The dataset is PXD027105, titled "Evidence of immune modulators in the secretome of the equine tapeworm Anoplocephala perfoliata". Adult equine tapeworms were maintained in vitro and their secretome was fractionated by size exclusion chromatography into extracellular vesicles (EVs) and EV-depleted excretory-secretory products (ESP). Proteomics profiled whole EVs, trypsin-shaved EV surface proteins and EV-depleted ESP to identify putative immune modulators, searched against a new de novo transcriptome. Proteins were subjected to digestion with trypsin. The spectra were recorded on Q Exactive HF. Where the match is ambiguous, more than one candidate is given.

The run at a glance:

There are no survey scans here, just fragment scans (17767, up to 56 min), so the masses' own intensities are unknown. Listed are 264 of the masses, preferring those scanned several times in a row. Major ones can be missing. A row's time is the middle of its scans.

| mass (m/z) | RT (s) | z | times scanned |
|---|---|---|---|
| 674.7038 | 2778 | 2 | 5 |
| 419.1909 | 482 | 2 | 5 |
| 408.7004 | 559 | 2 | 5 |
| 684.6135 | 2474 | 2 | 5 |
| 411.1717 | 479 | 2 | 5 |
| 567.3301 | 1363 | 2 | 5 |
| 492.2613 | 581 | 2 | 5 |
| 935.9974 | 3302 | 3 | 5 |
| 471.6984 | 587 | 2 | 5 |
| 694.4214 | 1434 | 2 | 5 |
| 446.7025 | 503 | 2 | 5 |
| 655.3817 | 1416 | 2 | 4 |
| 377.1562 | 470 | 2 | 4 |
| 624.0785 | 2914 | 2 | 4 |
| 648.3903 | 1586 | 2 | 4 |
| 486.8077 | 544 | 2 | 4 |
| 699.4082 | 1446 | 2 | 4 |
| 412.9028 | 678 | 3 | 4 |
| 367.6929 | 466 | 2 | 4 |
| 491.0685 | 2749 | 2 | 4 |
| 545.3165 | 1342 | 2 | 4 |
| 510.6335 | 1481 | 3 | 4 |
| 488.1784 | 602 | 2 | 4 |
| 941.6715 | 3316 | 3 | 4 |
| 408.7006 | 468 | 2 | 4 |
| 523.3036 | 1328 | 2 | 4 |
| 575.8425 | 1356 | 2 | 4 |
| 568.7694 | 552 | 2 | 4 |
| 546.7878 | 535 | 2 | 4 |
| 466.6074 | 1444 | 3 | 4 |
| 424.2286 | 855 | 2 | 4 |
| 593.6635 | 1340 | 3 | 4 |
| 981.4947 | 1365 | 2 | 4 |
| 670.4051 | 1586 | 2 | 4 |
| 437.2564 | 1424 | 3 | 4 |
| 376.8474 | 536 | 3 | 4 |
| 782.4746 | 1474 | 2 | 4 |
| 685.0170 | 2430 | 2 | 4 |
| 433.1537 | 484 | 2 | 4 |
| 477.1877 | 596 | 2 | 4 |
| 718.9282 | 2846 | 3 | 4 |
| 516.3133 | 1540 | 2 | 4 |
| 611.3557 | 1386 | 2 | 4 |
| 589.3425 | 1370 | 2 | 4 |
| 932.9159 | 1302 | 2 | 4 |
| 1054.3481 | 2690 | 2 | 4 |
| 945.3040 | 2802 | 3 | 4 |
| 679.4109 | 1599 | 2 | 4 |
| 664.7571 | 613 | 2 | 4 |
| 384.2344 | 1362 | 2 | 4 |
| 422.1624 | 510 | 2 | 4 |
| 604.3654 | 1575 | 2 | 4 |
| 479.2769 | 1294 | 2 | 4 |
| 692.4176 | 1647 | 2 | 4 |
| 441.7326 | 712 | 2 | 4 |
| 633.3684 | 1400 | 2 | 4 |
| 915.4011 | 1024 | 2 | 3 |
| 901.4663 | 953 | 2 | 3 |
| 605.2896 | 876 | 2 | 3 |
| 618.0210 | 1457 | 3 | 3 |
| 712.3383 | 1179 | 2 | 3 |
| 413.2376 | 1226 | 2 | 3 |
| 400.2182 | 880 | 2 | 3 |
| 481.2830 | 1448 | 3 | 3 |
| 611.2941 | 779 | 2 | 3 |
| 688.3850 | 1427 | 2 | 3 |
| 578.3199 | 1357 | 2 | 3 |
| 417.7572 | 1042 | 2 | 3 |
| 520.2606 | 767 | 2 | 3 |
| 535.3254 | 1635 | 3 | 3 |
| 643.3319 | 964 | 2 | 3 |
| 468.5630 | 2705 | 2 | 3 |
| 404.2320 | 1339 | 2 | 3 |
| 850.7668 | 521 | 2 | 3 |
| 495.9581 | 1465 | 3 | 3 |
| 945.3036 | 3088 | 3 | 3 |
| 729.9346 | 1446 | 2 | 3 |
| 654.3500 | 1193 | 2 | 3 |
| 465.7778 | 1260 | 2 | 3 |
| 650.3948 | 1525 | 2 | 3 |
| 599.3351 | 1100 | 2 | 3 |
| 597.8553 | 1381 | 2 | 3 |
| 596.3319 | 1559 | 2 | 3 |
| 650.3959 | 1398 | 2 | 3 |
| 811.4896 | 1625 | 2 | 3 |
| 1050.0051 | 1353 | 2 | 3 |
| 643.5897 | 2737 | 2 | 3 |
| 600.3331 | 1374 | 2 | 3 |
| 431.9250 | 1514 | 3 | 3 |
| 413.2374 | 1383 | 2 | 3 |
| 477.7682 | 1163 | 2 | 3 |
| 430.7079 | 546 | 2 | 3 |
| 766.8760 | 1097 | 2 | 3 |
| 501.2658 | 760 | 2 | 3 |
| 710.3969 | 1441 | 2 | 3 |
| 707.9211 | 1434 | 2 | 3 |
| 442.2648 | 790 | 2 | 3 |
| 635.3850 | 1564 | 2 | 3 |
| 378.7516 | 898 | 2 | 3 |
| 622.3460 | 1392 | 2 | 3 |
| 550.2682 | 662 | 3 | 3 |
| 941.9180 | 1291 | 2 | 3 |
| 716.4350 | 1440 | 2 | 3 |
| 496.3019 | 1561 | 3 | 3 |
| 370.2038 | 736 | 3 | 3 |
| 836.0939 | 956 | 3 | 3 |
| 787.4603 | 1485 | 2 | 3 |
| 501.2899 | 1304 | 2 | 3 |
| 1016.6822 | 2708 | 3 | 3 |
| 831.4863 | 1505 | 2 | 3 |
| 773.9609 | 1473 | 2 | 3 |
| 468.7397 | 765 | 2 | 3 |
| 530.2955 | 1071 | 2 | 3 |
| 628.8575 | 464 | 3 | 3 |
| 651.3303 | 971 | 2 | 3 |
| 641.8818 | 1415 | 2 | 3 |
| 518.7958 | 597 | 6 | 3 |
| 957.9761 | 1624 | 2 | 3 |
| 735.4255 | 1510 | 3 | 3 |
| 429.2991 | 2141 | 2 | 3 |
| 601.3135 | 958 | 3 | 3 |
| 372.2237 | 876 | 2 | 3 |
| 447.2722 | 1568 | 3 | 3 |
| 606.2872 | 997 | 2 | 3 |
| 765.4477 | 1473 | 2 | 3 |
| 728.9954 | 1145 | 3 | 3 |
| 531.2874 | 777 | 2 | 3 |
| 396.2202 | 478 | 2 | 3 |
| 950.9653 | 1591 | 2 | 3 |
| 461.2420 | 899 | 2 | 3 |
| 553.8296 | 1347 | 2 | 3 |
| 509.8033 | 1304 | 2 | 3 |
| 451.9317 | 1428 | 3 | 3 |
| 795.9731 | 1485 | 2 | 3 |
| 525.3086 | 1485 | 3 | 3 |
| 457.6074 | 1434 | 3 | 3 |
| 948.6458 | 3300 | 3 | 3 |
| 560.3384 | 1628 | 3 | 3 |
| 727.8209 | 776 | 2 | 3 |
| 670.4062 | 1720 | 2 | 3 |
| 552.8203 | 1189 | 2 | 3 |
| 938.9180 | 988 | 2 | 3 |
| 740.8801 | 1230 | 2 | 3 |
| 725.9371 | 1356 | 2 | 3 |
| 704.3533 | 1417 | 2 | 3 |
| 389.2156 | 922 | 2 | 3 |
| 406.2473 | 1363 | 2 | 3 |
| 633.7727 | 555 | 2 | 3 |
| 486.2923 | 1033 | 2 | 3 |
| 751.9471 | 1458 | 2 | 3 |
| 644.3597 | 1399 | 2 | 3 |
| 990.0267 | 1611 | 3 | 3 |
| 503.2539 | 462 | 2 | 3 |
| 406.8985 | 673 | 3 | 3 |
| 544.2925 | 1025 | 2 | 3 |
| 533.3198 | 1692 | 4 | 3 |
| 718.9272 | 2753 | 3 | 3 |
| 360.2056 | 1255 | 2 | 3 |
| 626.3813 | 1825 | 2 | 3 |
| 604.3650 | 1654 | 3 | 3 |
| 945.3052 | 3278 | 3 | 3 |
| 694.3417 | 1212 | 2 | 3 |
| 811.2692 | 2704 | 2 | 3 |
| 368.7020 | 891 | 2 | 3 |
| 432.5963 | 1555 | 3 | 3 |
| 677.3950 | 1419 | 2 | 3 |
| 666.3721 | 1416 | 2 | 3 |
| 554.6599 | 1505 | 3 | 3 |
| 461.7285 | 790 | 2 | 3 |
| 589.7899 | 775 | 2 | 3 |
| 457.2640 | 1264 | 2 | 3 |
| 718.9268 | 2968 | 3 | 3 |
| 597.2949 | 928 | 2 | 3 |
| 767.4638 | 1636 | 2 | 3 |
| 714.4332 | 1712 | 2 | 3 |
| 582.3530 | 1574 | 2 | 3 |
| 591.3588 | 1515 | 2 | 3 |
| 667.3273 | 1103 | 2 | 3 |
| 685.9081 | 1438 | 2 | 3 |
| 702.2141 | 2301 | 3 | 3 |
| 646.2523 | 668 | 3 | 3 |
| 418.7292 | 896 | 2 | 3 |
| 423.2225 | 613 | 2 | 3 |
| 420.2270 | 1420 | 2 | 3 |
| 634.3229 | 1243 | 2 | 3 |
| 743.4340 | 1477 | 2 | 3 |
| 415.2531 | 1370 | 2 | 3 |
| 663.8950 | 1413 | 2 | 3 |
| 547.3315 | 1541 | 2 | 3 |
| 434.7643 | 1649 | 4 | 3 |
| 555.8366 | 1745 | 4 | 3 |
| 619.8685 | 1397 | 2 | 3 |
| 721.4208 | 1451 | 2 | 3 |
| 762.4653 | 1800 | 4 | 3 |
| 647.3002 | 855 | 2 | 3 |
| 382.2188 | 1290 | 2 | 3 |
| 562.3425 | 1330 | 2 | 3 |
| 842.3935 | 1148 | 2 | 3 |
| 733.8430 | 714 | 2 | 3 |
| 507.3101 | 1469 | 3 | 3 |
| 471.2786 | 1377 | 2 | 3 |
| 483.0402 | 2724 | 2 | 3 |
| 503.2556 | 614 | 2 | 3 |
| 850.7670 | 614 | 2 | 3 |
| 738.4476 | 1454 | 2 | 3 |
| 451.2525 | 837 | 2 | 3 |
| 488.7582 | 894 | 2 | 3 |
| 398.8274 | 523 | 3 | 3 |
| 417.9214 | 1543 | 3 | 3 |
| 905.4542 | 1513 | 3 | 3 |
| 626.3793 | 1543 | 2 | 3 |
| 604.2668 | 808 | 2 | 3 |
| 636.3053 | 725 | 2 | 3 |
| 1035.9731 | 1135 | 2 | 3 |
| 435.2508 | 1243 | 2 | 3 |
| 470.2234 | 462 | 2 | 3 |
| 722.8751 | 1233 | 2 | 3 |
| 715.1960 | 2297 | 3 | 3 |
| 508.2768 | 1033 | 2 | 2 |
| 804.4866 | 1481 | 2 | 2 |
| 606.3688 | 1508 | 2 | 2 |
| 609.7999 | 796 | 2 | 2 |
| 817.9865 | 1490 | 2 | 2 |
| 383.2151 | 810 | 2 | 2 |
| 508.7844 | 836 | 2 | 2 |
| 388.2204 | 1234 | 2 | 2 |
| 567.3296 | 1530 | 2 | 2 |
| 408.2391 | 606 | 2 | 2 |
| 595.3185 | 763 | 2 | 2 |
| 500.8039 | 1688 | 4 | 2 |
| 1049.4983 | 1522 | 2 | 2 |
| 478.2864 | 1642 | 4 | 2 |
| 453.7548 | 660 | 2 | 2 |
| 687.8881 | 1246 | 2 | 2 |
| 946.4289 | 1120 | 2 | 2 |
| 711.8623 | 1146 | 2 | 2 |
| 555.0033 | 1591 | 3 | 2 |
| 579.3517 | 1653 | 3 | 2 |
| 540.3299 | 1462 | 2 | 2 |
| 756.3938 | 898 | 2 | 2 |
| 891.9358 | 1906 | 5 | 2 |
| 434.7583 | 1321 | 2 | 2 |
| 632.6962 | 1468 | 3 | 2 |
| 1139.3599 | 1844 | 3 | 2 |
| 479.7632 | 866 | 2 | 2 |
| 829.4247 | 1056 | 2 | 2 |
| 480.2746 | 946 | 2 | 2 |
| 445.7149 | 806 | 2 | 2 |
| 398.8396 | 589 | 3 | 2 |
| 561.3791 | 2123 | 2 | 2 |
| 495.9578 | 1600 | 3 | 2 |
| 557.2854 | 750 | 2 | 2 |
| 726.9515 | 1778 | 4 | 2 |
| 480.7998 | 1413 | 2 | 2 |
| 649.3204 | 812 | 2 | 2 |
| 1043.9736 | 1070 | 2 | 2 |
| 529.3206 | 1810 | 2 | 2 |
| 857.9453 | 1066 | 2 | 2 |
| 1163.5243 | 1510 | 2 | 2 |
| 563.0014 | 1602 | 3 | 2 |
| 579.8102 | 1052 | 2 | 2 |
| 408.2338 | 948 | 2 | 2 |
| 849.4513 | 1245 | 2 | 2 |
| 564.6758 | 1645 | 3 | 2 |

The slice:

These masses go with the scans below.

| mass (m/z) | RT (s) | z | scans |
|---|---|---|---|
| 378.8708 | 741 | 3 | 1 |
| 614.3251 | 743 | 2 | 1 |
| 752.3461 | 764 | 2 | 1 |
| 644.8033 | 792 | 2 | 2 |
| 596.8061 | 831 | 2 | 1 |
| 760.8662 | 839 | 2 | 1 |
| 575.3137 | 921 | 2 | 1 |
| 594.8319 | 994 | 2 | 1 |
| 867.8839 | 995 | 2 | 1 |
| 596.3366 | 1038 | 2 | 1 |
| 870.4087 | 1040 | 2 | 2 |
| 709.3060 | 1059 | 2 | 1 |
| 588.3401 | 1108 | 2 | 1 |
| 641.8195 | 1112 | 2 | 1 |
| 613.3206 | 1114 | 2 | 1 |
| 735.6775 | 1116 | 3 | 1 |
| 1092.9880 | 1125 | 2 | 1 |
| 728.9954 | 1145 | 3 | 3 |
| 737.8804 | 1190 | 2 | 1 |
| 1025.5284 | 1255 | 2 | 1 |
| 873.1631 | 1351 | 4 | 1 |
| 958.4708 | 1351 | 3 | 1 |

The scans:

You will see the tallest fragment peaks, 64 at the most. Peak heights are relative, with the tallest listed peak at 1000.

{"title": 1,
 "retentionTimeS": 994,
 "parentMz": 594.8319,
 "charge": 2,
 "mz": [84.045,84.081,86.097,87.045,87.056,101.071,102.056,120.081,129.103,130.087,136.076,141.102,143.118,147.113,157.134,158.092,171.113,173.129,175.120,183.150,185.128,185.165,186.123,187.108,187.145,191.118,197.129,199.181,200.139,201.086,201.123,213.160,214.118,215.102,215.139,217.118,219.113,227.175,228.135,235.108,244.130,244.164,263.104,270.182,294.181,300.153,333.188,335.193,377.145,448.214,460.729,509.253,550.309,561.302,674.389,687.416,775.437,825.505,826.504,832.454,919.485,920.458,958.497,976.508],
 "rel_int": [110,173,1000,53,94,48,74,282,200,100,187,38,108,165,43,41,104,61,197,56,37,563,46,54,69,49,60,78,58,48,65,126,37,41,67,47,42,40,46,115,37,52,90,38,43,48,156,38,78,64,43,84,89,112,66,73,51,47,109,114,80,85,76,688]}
Assignment: VLGSGTLLDSAR (near certain)
Assigned peaks: 86.097 immonium L/I; 143.118 int(LG-28); 158.092 y(1)-17; 171.113 int(LG); 175.120 y(1); 185.165 a(2); 187.145 int(TL-28); 197.129 int(TL-18); 199.181 int(LL-28); 213.160 b(2); 215.139 int(TL); 227.175 int(LL); 270.182 b(3); 333.188 y(3); 448.214 y(4); 561.302 y(5); 674.389 y(6); 775.437 y(7); 832.454 y(8); 919.485 y(9); 958.497 y(10)-18; 976.508 y(10)

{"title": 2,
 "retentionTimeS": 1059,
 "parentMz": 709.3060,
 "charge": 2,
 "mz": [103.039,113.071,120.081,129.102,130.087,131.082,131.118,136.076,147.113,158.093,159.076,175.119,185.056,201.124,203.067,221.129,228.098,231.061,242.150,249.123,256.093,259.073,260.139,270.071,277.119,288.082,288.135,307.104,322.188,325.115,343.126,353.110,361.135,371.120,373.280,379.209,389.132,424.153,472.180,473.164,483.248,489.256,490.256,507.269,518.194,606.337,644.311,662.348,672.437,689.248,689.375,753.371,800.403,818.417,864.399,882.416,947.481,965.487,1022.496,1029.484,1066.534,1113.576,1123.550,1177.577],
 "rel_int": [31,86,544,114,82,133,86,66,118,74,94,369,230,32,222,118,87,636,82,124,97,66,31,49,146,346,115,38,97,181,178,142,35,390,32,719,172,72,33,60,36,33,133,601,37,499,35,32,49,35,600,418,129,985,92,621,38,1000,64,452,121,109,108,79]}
Assignment: DDGTFEM(+15.99)VQGFR (near certain)
Assigned peaks: 120.081 immonium F; 131.082 int(GT-28); 158.093 y(1)-17; 159.076 int(GT); 175.119 y(1); 203.067 a(2); 221.129 int(TF-28); 231.061 b(2); 249.123 int(TF); 270.071 b(3)-18; 277.119 int(FE); 288.082 b(3); 322.188 y(2); 361.135 a(4); 371.120 b(4)-18; 379.209 y(3); 389.132 b(4); 424.153 int(FEM(+15.99)); 489.256 y(4)-18; 507.269 y(4); 518.194 b(5)-18; 606.337 y(5); 689.375 y(6)-64; 753.371 y(6); 818.417 y(7)-64; 864.399 y(7)-18; 882.416 y(7); 965.487 y(8)-64; 1029.484 y(8); 1066.534 y(9)-64; 1123.550 y(10)-64

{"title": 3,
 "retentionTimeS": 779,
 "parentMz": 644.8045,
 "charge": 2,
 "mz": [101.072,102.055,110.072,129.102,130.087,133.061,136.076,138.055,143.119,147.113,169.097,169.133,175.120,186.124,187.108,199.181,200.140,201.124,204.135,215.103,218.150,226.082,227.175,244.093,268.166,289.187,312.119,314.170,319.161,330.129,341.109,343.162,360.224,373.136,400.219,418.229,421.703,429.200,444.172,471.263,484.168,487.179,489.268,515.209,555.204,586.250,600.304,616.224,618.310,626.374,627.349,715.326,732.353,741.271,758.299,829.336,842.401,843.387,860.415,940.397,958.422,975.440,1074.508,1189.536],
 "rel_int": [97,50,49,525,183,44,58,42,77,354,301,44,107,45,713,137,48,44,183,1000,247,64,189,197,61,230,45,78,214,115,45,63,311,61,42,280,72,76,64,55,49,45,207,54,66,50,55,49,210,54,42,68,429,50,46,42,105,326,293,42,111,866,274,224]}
Assignment: VDVDQNEEAAAK (near certain)
Assigned peaks: 101.072 immonium Q; 102.055 immonium E; 129.102 y(1)-18; 130.087 y(1)-17; 147.113 y(1); 187.108 a(2); 200.140 y(2)-18; 201.124 y(2)-17; 215.103 b(2); 218.150 y(2); 244.093 int(DQ); 289.187 y(3); 314.170 b(3); 330.129 int(DVD); 343.162 int(VDQ); 360.224 y(4); 373.136 int(NEE); 421.703 y(8)-18^2; 429.200 b(4); 444.172 int(NEEA); 487.179 int(DQNE); 489.268 y(5); 600.304 y(6)-18; 618.310 y(6); 715.326 y(7)-17; 732.353 y(7); 842.401 y(8)-18; 843.387 y(8)-17; 860.415 y(8); 975.440 y(9); 1074.508 y(10); 1189.536 y(11)

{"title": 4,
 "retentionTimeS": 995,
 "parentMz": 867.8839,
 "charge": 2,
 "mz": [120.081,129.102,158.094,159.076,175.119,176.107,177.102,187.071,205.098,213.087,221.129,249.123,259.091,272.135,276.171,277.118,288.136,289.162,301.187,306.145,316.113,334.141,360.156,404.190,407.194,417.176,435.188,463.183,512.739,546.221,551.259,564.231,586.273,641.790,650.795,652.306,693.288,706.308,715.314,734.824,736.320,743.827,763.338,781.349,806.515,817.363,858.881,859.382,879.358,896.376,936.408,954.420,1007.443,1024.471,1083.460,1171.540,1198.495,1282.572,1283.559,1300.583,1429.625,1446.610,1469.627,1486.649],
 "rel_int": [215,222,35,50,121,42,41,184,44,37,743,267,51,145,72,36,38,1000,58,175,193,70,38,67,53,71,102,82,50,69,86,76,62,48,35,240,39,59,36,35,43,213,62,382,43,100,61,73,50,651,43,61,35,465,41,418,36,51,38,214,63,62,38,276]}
Assignment: TFGEEFKDETFDNR (near certain)
Assigned peaks: 120.081 immonium F; 158.094 y(1)-17; 159.076 int(GE-28); 175.119 y(1); 177.102 int(FG-28); 187.071 int(GE); 205.098 int(FG); 221.129 a(2); 249.123 b(2); 259.091 int(EE); 272.135 y(2)-17; 276.171 int(FK); 277.118 int(EF); 288.136 b(3)-18; 289.162 y(2); 306.145 b(3); 316.113 int(GEE); 334.141 int(FGE); 404.190 y(3); 407.194 a(4); 417.176 b(4)-18; 435.188 b(4); 463.183 int(FGEE); 512.739 y(8)^2; 546.221 b(5)-18; 551.259 y(4); 564.231 b(5); 586.273 y(9)^2; 641.790 y(10)-18^2; 650.795 y(10)^2; 652.306 y(5); 693.288 b(6)-18; 706.308 y(11)-18^2; 715.314 y(11)^2; 734.824 y(12)-18^2; 743.827 y(12)^2; 763.338 y(6)-18; 781.349 y(6); 817.363 y(13)^2; 858.881 precursor-18^2; 859.382 precursor-18^2 13C; 879.358 y(7)-17; 896.376 y(7); 936.408 b(8)-18; 954.420 b(8); 1007.443 y(8)-17; 1024.471 y(8); 1083.460 b(9); 1171.540 y(9); 1282.572 y(10)-18; 1283.559 y(10)-17; 1300.583 y(10); 1429.625 y(11); 1446.610 b(12); 1469.627 y(12)-17; 1486.649 y(12)

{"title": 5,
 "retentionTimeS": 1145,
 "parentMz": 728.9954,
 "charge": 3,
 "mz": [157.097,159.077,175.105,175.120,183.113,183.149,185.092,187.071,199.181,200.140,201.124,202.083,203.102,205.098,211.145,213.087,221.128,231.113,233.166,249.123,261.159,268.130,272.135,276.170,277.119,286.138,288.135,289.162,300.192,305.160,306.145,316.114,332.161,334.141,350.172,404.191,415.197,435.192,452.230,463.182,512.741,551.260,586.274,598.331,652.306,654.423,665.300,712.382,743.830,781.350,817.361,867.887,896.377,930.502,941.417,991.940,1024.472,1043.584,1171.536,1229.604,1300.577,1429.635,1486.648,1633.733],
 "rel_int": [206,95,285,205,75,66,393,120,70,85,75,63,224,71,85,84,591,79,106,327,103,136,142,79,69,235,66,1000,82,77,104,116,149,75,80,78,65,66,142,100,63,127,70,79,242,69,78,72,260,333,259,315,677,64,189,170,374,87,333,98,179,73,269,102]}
Relative to scan 4, this peptide measures about 450.21 Da heavier. Recurring here: scan 4's y(8)^2, y(9), y(9)^2, y(10), y(11), y(12), y(12)^2 and y(13)^2.
Assignment: TTTFTFGEEFKDETFDNR (near certain)
Assigned peaks: 159.077 int(GE-28); 175.105 a(2); 175.120 y(1); 185.092 b(2)-18; 187.071 int(GE); 203.102 b(2); 205.098 int(FG); 221.128 int(TF-28); 231.113 int(TF-18); 249.123 int(TF); 272.135 y(2)-17; 276.170 int(FK); 277.119 int(EF); 286.138 b(3)-18; 288.135 int(TFG-18); 289.162 y(2); 306.145 int(TFG); 316.114 int(GEE); 332.161 int(TTF-18); 334.141 int(FGE); 350.172 int(TTF); 404.191 y(3); 463.182 int(FGEE); 512.741 y(8)^2; 551.260 y(4); 586.274 y(9)^2; 652.306 y(5); 743.830 y(12)^2; 781.350 y(6); 817.361 y(13)^2; 867.887 y(14)^2; 896.377 y(7); 941.417 y(15)^2; 991.940 y(16)^2; 1024.472 y(8); 1171.536 y(9); 1300.577 y(10); 1429.635 y(11); 1486.648 y(12); 1633.733 y(13)

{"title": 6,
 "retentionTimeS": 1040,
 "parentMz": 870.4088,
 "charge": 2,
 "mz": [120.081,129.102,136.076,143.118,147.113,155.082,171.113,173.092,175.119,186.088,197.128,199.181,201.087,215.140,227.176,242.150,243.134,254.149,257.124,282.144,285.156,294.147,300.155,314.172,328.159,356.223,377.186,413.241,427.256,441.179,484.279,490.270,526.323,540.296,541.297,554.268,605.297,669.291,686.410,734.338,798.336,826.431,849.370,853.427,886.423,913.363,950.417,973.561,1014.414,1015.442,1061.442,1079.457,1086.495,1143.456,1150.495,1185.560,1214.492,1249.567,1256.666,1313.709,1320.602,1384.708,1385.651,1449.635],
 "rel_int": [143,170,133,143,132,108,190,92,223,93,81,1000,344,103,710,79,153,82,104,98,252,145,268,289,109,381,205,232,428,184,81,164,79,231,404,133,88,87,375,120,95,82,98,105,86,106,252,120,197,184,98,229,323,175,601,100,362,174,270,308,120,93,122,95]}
Assignment: LIEAVAETDEDLM(+15.99)M(+15.99)K (near certain)
Assigned peaks: 129.102 y(1)-18; 147.113 y(1); 199.181 a(2); 227.176 b(2); 242.150 int(AVA); 282.144 int(EAV-18); 294.147 y(2); 300.155 int(EAV); 314.172 int(IEA); 356.223 b(3); 377.186 y(3)-64; 413.241 int(IEAV); 427.256 b(4); 441.179 y(3); 490.270 y(4)-64; 526.323 b(5); 554.268 y(4); 605.297 y(5)-64; 669.291 y(5); 734.338 y(6)-64; 798.336 y(6); 849.370 y(7)-64; 913.363 y(7); 950.417 y(8)-64; 1014.414 y(8); 1079.457 y(9)-64; 1143.456 y(9); 1150.495 y(10)-64; 1214.492 y(10); 1249.567 y(11)-64; 1320.602 y(12)-64; 1449.635 y(13)-64

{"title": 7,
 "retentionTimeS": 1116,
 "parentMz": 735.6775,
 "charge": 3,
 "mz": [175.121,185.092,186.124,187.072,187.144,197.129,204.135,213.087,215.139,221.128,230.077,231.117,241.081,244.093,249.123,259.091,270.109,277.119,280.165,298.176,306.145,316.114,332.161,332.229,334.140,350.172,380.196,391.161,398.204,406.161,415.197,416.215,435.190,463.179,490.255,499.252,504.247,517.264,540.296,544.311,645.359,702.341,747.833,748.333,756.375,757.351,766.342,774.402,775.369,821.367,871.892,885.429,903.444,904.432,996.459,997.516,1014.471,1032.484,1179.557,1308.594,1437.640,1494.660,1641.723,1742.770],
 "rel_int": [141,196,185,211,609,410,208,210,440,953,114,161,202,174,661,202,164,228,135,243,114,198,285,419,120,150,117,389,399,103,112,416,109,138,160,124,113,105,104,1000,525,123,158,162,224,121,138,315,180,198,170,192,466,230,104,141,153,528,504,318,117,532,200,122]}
Assignment: ITTFTFGEEFEEETPDGKK (near certain)
Assigned peaks: 185.092 int(PD-28); 186.124 int(GK); 187.072 int(GE); 187.144 a(2); 197.129 b(2)-18; 213.087 int(PD); 215.139 b(2); 221.128 int(TF-28); 241.081 int(EE-18); 249.123 int(TF); 259.091 int(EE); 270.109 int(PDG); 277.119 int(EF); 298.176 b(3)-18; 306.145 int(TFG); 316.114 int(GEE); 332.161 int(TTF-18); 332.229 y(3); 334.140 int(FGE); 350.172 int(TTF); 398.204 int(PDGK); 406.161 int(EEF); 435.190 int(TFGE); 463.179 int(FGEE); 544.311 y(5); 645.359 y(6); 747.833 y(13)^2; 748.333 y(13)^2 13C; 774.402 y(7); 821.367 y(14)^2; 871.892 y(15)^2; 885.429 y(8)-18; 903.444 y(8); 1014.471 y(9)-18; 1032.484 y(9); 1179.557 y(10); 1308.594 y(11); 1437.640 y(12); 1494.660 y(13); 1641.723 y(14); 1742.770 y(15)

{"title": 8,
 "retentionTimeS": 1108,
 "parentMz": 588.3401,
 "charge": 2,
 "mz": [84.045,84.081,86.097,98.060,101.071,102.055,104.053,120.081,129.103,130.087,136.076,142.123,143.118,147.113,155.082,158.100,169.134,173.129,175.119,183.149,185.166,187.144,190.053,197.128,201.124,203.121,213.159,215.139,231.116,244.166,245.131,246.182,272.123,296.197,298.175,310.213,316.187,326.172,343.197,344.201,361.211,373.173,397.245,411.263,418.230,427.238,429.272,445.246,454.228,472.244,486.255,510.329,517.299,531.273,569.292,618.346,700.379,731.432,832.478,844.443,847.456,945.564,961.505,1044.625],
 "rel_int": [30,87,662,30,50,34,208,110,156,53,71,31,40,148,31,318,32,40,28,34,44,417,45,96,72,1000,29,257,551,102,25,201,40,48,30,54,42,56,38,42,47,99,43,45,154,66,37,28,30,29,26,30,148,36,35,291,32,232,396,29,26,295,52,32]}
Assignment: MVITITVGDVK (near certain)
Assigned peaks: 84.081 immonium K-17; 86.097 immonium L/I; 104.053 immonium M; 129.103 y(1)-18; 130.087 y(1)-17; 147.113 y(1); 173.129 int(TV-28); 185.166 int(VI-28); 187.144 int(IT-28); 197.128 int(IT-18); 201.124 int(TV); 203.121 a(2); 213.159 int(VI); 215.139 int(IT); 231.116 b(2); 246.182 y(2); 272.123 int(VGD); 298.175 int(TIT-18); 316.187 int(TIT); 343.197 y(3)-18; 344.201 b(3); 361.211 y(3); 373.173 int(TVGD); 418.230 y(4); 427.238 b(4)-18; 429.272 int(ITIT); 445.246 b(4); 517.299 y(5); 618.346 y(6); 731.432 y(7); 832.478 y(8); 945.564 y(9); 1044.625 y(10)

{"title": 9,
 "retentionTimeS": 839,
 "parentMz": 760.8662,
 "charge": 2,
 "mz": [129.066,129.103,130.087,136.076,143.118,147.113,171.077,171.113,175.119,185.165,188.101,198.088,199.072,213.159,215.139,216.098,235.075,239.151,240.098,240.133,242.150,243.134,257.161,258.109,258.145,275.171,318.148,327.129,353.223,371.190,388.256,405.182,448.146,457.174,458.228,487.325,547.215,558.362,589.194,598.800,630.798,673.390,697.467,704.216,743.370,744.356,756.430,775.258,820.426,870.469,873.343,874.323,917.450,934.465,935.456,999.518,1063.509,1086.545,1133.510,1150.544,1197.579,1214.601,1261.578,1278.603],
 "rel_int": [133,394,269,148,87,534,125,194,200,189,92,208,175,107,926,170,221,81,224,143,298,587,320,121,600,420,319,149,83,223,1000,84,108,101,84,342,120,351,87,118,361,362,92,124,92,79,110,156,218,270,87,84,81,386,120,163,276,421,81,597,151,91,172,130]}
Assignment: LEQSENM(+15.99)DAVLQK (near certain)
Assigned peaks: 129.103 y(1)-18; 130.087 y(1)-17; 143.118 int(AV-28); 147.113 y(1); 171.113 int(AV); 185.165 int(VL-28); 188.101 int(QS-28); 198.088 int(QS-18); 213.159 int(VL); 215.139 a(2); 216.098 int(QS); 240.098 int(EQ-18); 242.150 int(LQ); 243.134 b(2); 257.161 y(2)-18; 258.109 int(EQ); 258.145 y(2)-17; 275.171 y(2); 371.190 b(3); 388.256 y(3); 458.228 b(4); 487.325 y(4); 558.362 y(5); 630.798 y(11)-18^2; 673.390 y(6); 756.430 y(7)-64; 820.426 y(7); 870.469 y(8)-64; 917.450 y(8)-17; 934.465 y(8); 999.518 y(9)-64; 1063.509 y(9); 1086.545 y(10)-64; 1133.510 y(10)-17; 1150.544 y(10); 1214.601 y(11)-64; 1261.578 y(11)-17; 1278.603 y(11)

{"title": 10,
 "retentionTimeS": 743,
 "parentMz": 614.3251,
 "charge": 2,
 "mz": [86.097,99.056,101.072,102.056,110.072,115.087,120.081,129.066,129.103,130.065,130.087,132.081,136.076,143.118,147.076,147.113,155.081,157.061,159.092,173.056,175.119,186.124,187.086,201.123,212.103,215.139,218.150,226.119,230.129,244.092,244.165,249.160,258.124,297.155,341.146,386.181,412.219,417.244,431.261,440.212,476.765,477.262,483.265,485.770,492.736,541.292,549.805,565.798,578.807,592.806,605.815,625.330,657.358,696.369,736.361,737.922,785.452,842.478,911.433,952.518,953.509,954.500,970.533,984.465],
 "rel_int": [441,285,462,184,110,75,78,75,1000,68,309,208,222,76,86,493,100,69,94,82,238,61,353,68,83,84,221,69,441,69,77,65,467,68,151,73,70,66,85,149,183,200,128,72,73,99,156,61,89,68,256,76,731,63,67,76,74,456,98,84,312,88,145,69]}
Assignment: AWQGKPENVAK (near certain)
Assigned peaks: 101.072 immonium Q; 102.056 immonium E; 129.103 y(1)-18; 130.087 y(1)-17; 147.113 y(1); 159.092 immonium W; 186.124 int(GK); 201.123 y(2)-17; 218.150 y(2); 230.129 a(2); 244.092 int(EN); 258.124 b(2); 341.146 int(PEN); 386.181 b(3); 412.219 int(GKPE); 431.261 y(4); 440.212 int(PENV); 476.765 y(9)-18^2; 477.262 y(9)-18^2 13C; 485.770 y(9)^2; 578.807 y(10)^2; 605.815 precursor-17^2; 657.358 y(6); 785.452 y(7); 842.478 y(8); 911.433 b(8); 952.518 y(9)-18; 953.509 y(9)-17; 970.533 y(9)

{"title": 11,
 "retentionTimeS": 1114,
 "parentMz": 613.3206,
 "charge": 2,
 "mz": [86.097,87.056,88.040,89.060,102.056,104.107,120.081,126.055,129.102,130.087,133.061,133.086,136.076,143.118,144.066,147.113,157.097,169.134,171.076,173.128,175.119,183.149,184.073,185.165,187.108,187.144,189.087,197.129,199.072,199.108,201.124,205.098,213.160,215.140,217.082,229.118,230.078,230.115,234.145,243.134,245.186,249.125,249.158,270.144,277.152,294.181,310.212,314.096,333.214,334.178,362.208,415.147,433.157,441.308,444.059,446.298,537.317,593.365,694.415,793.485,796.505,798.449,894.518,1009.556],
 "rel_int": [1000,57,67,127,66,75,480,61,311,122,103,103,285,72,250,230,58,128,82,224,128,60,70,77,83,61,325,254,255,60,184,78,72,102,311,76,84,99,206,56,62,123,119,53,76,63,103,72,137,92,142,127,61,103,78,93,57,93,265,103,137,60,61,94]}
Assignment: DTDTVTFLVSK (near certain)
Assigned peaks: 86.097 immonium L/I; 88.040 a(1); 120.081 immonium F; 129.102 y(1)-18; 130.087 y(1)-17; 147.113 y(1); 173.128 int(TV-28); 185.165 int(LV-28); 187.108 int(VS); 189.087 a(2); 199.072 b(2)-18; 201.124 int(TV); 213.160 int(LV); 217.082 b(2); 234.145 y(2); 249.125 int(TF); 314.096 b(3)-18; 333.214 y(3); 362.208 int(TFL); 415.147 b(4)-18; 433.157 b(4); 446.298 y(4); 593.365 y(5); 694.415 y(6); 793.485 y(7); 1009.556 y(9)

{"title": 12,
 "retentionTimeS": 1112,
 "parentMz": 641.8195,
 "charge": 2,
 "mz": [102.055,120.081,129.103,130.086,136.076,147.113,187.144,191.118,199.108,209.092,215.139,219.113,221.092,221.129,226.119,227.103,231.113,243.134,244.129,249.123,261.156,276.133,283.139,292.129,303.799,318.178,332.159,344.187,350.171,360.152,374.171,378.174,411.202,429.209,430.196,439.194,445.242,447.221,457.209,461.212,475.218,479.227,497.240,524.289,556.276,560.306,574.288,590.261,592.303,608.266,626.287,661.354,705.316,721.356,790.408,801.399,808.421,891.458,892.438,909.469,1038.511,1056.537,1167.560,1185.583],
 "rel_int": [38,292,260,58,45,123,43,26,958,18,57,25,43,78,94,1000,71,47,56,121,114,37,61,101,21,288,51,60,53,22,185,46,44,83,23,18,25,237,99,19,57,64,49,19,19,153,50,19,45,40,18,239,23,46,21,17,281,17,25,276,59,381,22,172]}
Assignment: PEFTFTLEGNK (near certain)
Assigned peaks: 102.055 immonium E; 120.081 immonium F; 129.103 y(1)-18; 130.086 y(1)-17; 147.113 y(1); 187.144 int(TL-28); 199.108 a(2); 209.092 b(2)-18; 215.139 int(TL); 221.129 int(FT-28); 227.103 b(2); 231.113 int(FT-18); 243.134 int(LE); 244.129 y(2)-17; 249.123 int(FT); 261.156 y(2); 318.178 y(3); 332.159 int(TFT-18); 350.171 int(TFT); 374.171 b(3); 429.209 y(4)-18; 430.196 y(4)-17; 447.221 y(4); 457.209 b(4)-18; 475.218 b(4); 497.240 int(FTFT); 560.306 y(5); 661.354 y(6); 790.408 y(7)-18; 808.421 y(7); 891.458 y(8)-18; 892.438 y(8)-17; 909.469 y(8); 1056.537 y(9); 1167.560 y(10)-18; 1185.583 y(10)

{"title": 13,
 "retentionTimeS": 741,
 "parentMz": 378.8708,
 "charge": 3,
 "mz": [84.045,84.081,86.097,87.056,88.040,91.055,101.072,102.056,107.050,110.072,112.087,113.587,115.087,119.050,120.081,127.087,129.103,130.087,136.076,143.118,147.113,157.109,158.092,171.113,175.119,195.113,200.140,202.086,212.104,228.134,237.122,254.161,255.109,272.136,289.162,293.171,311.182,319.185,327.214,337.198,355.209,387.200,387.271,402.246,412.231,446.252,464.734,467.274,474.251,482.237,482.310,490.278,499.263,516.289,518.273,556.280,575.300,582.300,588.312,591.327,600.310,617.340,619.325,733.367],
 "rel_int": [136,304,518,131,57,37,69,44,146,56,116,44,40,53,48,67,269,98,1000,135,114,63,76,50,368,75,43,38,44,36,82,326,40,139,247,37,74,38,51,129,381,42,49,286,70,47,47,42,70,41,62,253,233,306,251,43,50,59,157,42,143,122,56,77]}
Assignment: RPTYTNLNR (near certain)
Assigned peaks: 86.097 immonium L/I; 87.056 immonium N; 112.087 immonium R-17; 136.076 immonium Y; 157.109 y(1)-18; 158.092 y(1)-17; 175.119 y(1); 200.140 int(NL-28); 228.134 int(NL); 254.161 b(2); 272.136 y(2)-17; 289.162 y(2); 327.214 a(3); 337.198 b(3)-18; 355.209 b(3); 402.246 y(3); 490.278 a(4); 499.263 y(4)-17; 516.289 y(4); 518.273 b(4); 591.327 a(5); 600.310 y(5)-17; 617.340 y(5); 619.325 b(5); 733.367 b(6)

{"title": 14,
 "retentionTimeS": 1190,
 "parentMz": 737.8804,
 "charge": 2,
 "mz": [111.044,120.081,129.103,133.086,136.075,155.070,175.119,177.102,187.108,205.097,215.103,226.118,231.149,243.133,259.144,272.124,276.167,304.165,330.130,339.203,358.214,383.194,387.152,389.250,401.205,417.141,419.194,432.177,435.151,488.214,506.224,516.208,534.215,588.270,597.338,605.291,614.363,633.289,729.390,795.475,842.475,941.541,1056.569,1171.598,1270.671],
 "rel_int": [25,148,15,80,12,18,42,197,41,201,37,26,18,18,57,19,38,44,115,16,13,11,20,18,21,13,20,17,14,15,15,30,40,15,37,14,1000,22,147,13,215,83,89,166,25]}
Assignment: GFVDDVIDPQITR (near certain)
Assigned peaks: 120.081 immonium F; 175.119 y(1); 177.102 a(2); 187.108 int(VD-28); 205.097 b(2); 215.103 int(VD); 226.118 int(PQ); 259.144 y(2)-17; 276.167 y(2); 304.165 b(3); 330.130 int(VDD); 339.203 int(PQI); 389.250 y(3); 419.194 b(4); 506.224 a(5); 516.208 b(5)-18; 534.215 b(5); 597.338 y(5)-17; 605.291 a(6); 614.363 y(5); 633.289 b(6); 729.390 y(6); 842.475 y(7); 941.541 y(8); 1056.569 y(9); 1171.598 y(10); 1270.671 y(11)

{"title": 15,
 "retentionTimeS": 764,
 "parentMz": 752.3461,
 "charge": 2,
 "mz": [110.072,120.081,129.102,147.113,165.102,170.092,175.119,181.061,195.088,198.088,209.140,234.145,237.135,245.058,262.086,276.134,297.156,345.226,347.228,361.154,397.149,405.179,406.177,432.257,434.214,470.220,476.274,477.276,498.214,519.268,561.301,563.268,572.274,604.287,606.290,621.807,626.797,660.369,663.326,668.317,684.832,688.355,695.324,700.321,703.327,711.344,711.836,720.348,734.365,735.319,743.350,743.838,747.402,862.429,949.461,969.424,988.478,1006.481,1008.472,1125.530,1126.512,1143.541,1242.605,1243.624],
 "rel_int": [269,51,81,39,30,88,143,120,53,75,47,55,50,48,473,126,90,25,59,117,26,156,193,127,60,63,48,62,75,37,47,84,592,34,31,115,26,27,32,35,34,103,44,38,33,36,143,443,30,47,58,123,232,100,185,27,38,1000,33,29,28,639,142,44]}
Assignment: NM(+15.99)VHGSDSVESAVR (near certain)
Assigned peaks: 110.072 immonium H; 175.119 y(1); 195.088 int(HG); 198.088 b(2)-64; 209.140 int(VH-28); 237.135 int(VH); 245.058 b(2)-17; 262.086 b(2); 297.156 b(3)-64; 345.226 y(3); 361.154 b(3); 397.149 int(HGSD); 432.257 y(4); 434.214 b(4)-64; 470.220 a(4); 498.214 b(4); 561.301 y(5); 563.268 y(11)-18^2; 572.274 y(11)^2; 621.807 y(12)^2; 660.369 y(6); 663.326 y(13)-64^2; 695.324 y(13)^2; 720.348 precursor-64^2; 743.350 precursor-18^2; 743.838 precursor-17^2; 747.402 y(7); 862.429 y(8); 949.461 y(9); 988.478 y(10)-18; 1006.481 y(10); 1125.530 y(11)-18; 1126.512 y(11)-17; 1143.541 y(11); 1242.605 y(12)

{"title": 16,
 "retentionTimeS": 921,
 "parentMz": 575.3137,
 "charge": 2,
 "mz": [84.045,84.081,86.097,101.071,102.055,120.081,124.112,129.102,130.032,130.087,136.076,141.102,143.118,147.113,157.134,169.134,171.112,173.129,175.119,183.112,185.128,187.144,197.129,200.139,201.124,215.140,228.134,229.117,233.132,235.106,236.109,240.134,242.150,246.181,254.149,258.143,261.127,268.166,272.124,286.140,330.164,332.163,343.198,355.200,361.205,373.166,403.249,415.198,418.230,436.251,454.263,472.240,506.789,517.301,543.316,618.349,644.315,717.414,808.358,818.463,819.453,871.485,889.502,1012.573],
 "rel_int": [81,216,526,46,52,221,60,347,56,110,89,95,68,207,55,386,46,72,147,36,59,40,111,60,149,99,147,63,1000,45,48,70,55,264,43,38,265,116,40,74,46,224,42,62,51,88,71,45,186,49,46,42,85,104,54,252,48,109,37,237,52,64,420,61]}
Assignment: M(+15.99)IATVTVGDVK (near certain)
Assigned peaks: 84.081 immonium K-17; 86.097 immonium L/I; 129.102 y(1)-18; 130.087 y(1)-17; 147.113 y(1); 157.134 int(IA-28); 173.129 int(TV-28); 183.112 int(TV-18); 185.128 int(IA); 197.129 b(2)-64; 201.124 int(TV); 233.132 a(2); 240.134 int(TVG-18); 246.181 y(2); 258.143 int(TVG); 261.127 b(2); 268.166 b(3)-64; 272.124 int(VGD); 332.163 b(3); 343.198 y(3)-18; 361.205 y(3); 415.198 b(4)-18; 418.230 y(4); 436.251 y(9)-18^2; 517.301 y(5); 543.316 precursor-64^2; 618.349 y(6); 717.414 y(7); 818.463 y(8); 871.485 y(9)-18; 889.502 y(9)

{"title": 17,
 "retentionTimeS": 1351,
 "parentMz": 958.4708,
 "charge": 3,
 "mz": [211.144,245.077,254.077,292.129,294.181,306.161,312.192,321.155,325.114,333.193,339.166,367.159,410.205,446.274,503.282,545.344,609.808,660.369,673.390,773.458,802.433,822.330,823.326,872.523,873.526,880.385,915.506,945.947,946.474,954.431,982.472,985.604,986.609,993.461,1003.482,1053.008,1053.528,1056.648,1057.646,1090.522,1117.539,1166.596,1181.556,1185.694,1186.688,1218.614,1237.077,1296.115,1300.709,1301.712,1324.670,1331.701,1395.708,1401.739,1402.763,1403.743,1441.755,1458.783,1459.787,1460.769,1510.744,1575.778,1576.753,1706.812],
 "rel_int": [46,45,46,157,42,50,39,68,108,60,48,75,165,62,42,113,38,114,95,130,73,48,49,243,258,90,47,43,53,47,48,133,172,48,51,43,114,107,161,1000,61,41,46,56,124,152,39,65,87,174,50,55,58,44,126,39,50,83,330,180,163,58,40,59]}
Assignment: APLTQQEVDALMDELKPLTTNEEMR via the M+1 peak (near certain)
Assigned peaks: 294.181 int(PLT-18); 306.161 y(2); 312.192 int(PLT); 609.808 y(10)^2; 880.385 y(7); 982.472 b(9); 993.461 y(8); 1003.482 y(17)^2; 1053.008 y(18)^2; 1053.528 b(10); 1090.522 y(9); 1117.539 y(19)^2; 1166.596 b(11); 1181.556 y(20)^2; 1218.614 y(10); 1237.077 y(21)-17^2; 1296.115 y(22)^2; 1331.701 y(11); 1460.769 y(12); 1575.778 y(13); 1706.812 y(14)

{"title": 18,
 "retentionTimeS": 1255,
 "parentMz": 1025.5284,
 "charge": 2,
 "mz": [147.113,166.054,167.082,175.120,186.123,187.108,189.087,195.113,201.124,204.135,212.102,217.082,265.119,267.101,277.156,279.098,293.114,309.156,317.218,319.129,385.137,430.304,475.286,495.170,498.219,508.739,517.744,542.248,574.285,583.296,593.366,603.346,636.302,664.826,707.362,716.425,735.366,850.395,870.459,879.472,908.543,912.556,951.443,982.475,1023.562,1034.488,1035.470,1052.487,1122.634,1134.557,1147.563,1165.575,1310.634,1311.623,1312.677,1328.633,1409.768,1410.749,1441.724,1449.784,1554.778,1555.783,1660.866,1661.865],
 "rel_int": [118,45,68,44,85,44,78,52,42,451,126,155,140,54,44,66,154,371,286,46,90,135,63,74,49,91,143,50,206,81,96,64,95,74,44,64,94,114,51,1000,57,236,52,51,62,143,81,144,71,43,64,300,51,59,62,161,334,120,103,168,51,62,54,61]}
Assignment: YEPPNPTEVDTTLYLIGK (very likely)
Assigned peaks: 147.113 y(1); 186.123 y(2)-18; 187.108 y(2)-17; 204.135 y(2); 265.119 a(2); 293.114 b(2); 309.156 int(PPN); 317.218 y(3); 430.304 y(4); 542.248 int(PTEVD); 593.366 y(5); 636.302 int(PPNPTE); 870.459 y(16)-18^2; 879.472 y(16)^2; 908.543 y(8); 1023.562 y(9); 1122.634 y(10); 1449.784 y(13); 1660.866 y(15); 1661.865 y(15) 13C

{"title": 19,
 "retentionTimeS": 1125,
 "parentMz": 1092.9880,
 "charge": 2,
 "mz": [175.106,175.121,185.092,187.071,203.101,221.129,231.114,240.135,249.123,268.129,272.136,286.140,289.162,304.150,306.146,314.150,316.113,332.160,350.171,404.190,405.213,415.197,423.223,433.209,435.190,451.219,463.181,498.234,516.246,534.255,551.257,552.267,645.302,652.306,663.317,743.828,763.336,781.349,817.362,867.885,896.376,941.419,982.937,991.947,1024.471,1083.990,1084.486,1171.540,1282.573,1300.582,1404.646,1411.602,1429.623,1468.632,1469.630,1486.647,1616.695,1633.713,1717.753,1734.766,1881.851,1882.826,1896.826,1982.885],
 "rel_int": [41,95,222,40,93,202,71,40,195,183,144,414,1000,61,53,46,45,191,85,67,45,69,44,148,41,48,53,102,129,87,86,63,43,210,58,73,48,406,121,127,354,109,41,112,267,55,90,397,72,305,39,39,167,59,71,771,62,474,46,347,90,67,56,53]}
Same neutral mass as scan 5, in a different charge state and at about the same time. Recurring here: scan 5's y(11), y(12), y(12)^2, y(13), y(13)^2, y(14)^2, y(15)^2 and y(16)^2.
Assignment: TTTFTFGEEFKDETFDNR (near certain)
Assigned peaks: 175.106 a(2); 175.121 y(1); 185.092 b(2)-18; 187.071 int(GE); 203.101 b(2); 221.129 int(TF-28); 231.114 int(TF-18); 249.123 int(TF); 272.136 y(2)-17; 286.140 b(3)-18; 289.162 y(2); 304.150 b(3); 306.146 int(TFG); 316.113 int(GEE); 332.160 int(TTF-18); 350.171 int(TTF); 404.190 y(3); 405.213 int(EFK); 423.223 a(4); 433.209 b(4)-18; 435.190 int(TFGE); 451.219 b(4); 463.181 int(FGEE); 534.255 b(5)-18; 551.257 y(4); 552.267 b(5); 645.302 b(11)^2; 652.306 y(5); 743.828 y(12)^2; 763.336 y(6)-18; 781.349 y(6); 817.362 y(13)^2; 867.885 y(14)^2; 896.376 y(7); 941.419 y(15)^2; 982.937 y(16)-18^2; 991.947 y(16)^2; 1024.471 y(8); 1083.990 precursor-18^2; 1084.486 precursor-17^2; 1171.540 y(9); 1282.573 y(10)-18; 1300.582 y(10); 1404.646 b(12); 1411.602 y(11)-18; 1429.623 y(11); 1468.632 y(12)-18; 1469.630 y(12)-17; 1486.647 y(12); 1633.713 y(13); 1734.766 y(14); 1896.826 b(16); 1982.885 y(16)

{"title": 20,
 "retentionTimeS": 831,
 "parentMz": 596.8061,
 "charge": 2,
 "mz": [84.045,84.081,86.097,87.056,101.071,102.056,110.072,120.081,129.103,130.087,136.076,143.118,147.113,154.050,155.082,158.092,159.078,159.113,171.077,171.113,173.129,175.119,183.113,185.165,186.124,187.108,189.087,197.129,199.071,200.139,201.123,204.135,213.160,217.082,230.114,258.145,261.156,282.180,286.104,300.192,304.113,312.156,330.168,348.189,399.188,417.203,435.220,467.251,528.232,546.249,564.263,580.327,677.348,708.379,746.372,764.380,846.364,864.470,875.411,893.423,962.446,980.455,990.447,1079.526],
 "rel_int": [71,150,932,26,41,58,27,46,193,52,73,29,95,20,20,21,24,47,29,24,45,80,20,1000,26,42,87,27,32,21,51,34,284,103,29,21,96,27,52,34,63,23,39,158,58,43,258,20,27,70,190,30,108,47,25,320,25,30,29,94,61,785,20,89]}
Assignment: LVSESLESSGGK (near certain)
Assigned peaks: 84.045 immonium E-18; 84.081 immonium K-17; 86.097 immonium L/I; 102.056 immonium E; 129.103 y(1)-18; 130.087 y(1)-17; 147.113 y(1); 173.129 int(SL-28); 183.113 int(SL-18); 185.165 a(2); 186.124 y(2)-18; 187.108 y(2)-17; 189.087 int(SE-28); 199.071 int(SE-18); 201.123 int(SL); 204.135 y(2); 213.160 b(2); 217.082 int(SE); 261.156 y(3); 282.180 b(3)-18; 286.104 int(SES-18); 300.192 b(3); 304.113 int(SES); 330.168 y(7)-18^2; 348.189 y(4); 435.220 y(5); 546.249 y(6)-18; 564.263 y(6); 677.348 y(7); 746.372 y(8)-18; 764.380 y(8); 875.411 y(9)-18; 893.423 y(9); 962.446 y(10)-18; 980.455 y(10); 1079.526 y(11)

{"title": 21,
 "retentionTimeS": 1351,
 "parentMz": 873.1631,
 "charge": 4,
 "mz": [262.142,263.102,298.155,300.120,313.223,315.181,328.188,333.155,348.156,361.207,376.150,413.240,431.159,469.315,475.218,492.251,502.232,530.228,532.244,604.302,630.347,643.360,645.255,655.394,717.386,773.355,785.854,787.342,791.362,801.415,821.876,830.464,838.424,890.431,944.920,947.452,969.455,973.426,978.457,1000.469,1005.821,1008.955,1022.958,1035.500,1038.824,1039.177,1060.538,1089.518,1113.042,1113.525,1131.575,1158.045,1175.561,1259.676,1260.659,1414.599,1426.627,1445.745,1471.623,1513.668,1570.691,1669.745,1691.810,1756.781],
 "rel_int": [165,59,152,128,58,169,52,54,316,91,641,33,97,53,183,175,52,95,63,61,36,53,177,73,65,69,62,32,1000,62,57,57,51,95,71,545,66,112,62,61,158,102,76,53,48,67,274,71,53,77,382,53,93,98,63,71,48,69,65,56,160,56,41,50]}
Assignment: (+42.01)-ADFVGSWKLEHSENMDGVWKALGVPSDMVDK (near certain)
Assigned peaks: 262.142 y(2); 263.102 int(DF); 300.120 int(PSD); 313.223 int(KAL); 315.181 int(WK); 348.156 a(3); 361.207 y(3); 376.150 b(3); 431.159 int(PSDM); 475.218 b(4); 492.251 y(4); 530.228 int(PSDMV); 532.244 b(5); 630.347 y(12)^2; 645.255 int(PSDMVD); 773.355 y(7)-18; 787.342 b(7)-18; 791.362 y(7); 801.415 y(15)^2; 821.876 b(14)^2; 890.431 y(8); 944.920 b(16)^2; 947.452 y(9); 973.426 b(17)^2; 1005.821 y(27)^3; 1022.958 b(18)^2; 1038.824 y(28)^3; 1060.538 y(10); 1089.518 y(20)^2; 1131.575 y(11); 1158.045 y(21)^2; 1175.561 b(10); 1259.676 y(12); 1445.745 y(13); 1756.781 b(15)-17

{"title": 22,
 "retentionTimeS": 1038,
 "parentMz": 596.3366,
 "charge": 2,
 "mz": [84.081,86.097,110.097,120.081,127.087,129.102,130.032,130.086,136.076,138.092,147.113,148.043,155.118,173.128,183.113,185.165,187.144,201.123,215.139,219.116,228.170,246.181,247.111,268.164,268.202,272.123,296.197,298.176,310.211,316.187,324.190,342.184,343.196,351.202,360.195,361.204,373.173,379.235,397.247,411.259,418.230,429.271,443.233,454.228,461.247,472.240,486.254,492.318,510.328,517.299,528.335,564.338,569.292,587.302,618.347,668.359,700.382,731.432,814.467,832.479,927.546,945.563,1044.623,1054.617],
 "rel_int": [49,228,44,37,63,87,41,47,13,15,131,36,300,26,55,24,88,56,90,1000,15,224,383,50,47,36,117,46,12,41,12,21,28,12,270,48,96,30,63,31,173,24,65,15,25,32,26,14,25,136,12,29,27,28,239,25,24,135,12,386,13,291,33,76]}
Compared with scan 8, this peptide measures about 15.99 Da heavier. Shared peaks include that scan's y(3), y(4), y(5), y(6), y(7), y(8), y(9) and y(10). Moved by the same mass: scan 8's b(2) to 247.111, b(3) to 360.195, b(4) to 461.247.
Assignment: M(+15.99)VITITVGDVK (near certain)
Assigned peaks: 84.081 immonium K-17; 86.097 immonium L/I; 129.102 y(1)-18; 130.086 y(1)-17; 147.113 y(1); 173.128 int(TV-28); 183.113 b(2)-64; 187.144 int(IT-28); 201.123 int(TV); 215.139 int(IT); 219.116 a(2); 228.170 y(2)-18; 246.181 y(2); 247.111 b(2); 272.123 int(VGD); 296.197 b(3)-64; 298.176 int(TIT-18); 316.187 int(TIT); 342.184 b(3)-18; 343.196 y(3)-18; 360.195 b(3); 361.204 y(3); 373.173 int(TVGD); 397.247 b(4)-64; 418.230 y(4); 429.271 int(ITIT); 443.233 b(4)-18; 461.247 b(4); 510.328 b(5)-64; 517.299 y(5); 564.338 precursor-64^2; 618.347 y(6); 731.432 y(7); 814.467 y(8)-18; 832.479 y(8); 927.546 y(9)-18; 945.563 y(9); 1044.623 y(10)

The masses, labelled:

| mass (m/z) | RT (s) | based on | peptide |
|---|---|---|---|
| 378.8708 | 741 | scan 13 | RPTYTNLNR |
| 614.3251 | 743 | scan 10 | AWQGKPENVAK |
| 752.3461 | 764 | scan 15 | NM(+15.99)VHGSDSVESAVR |
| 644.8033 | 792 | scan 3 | VDVDQNEEAAAK |
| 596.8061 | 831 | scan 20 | LVSESLESSGGK |
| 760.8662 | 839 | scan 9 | LEQSENM(+15.99)DAVLQK |
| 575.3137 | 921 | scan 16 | M(+15.99)IATVTVGDVK |
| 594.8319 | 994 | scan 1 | VLGSGTLLDSAR |
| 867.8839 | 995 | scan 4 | TFGEEFKDETFDNR |
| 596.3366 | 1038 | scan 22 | M(+15.99)VITITVGDVK |
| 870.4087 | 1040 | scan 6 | LIEAVAETDEDLM(+15.99)M(+15.99)K |
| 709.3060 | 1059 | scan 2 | DDGTFEM(+15.99)VQGFR |
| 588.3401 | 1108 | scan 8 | MVITITVGDVK |
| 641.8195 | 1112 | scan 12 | PEFTFTLEGNK |
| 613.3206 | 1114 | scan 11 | DTDTVTFLVSK |
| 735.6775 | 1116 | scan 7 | ITTFTFGEEFEEETPDGKK |
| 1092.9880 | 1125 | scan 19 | TTTFTFGEEFKDETFDNR |
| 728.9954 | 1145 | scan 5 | TTTFTFGEEFKDETFDNR |
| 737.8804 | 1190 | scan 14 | GFVDDVIDPQITR |
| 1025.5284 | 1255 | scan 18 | YEPPNPTEVDTTLYLIGK |
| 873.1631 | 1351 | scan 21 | (+42.01)-ADFVGSWKLEHSENMDGVWKALGVPSDMVDK |
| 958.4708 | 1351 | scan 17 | APLTQQEVDALMDELKPLTTNEEMR via the M+1 peak |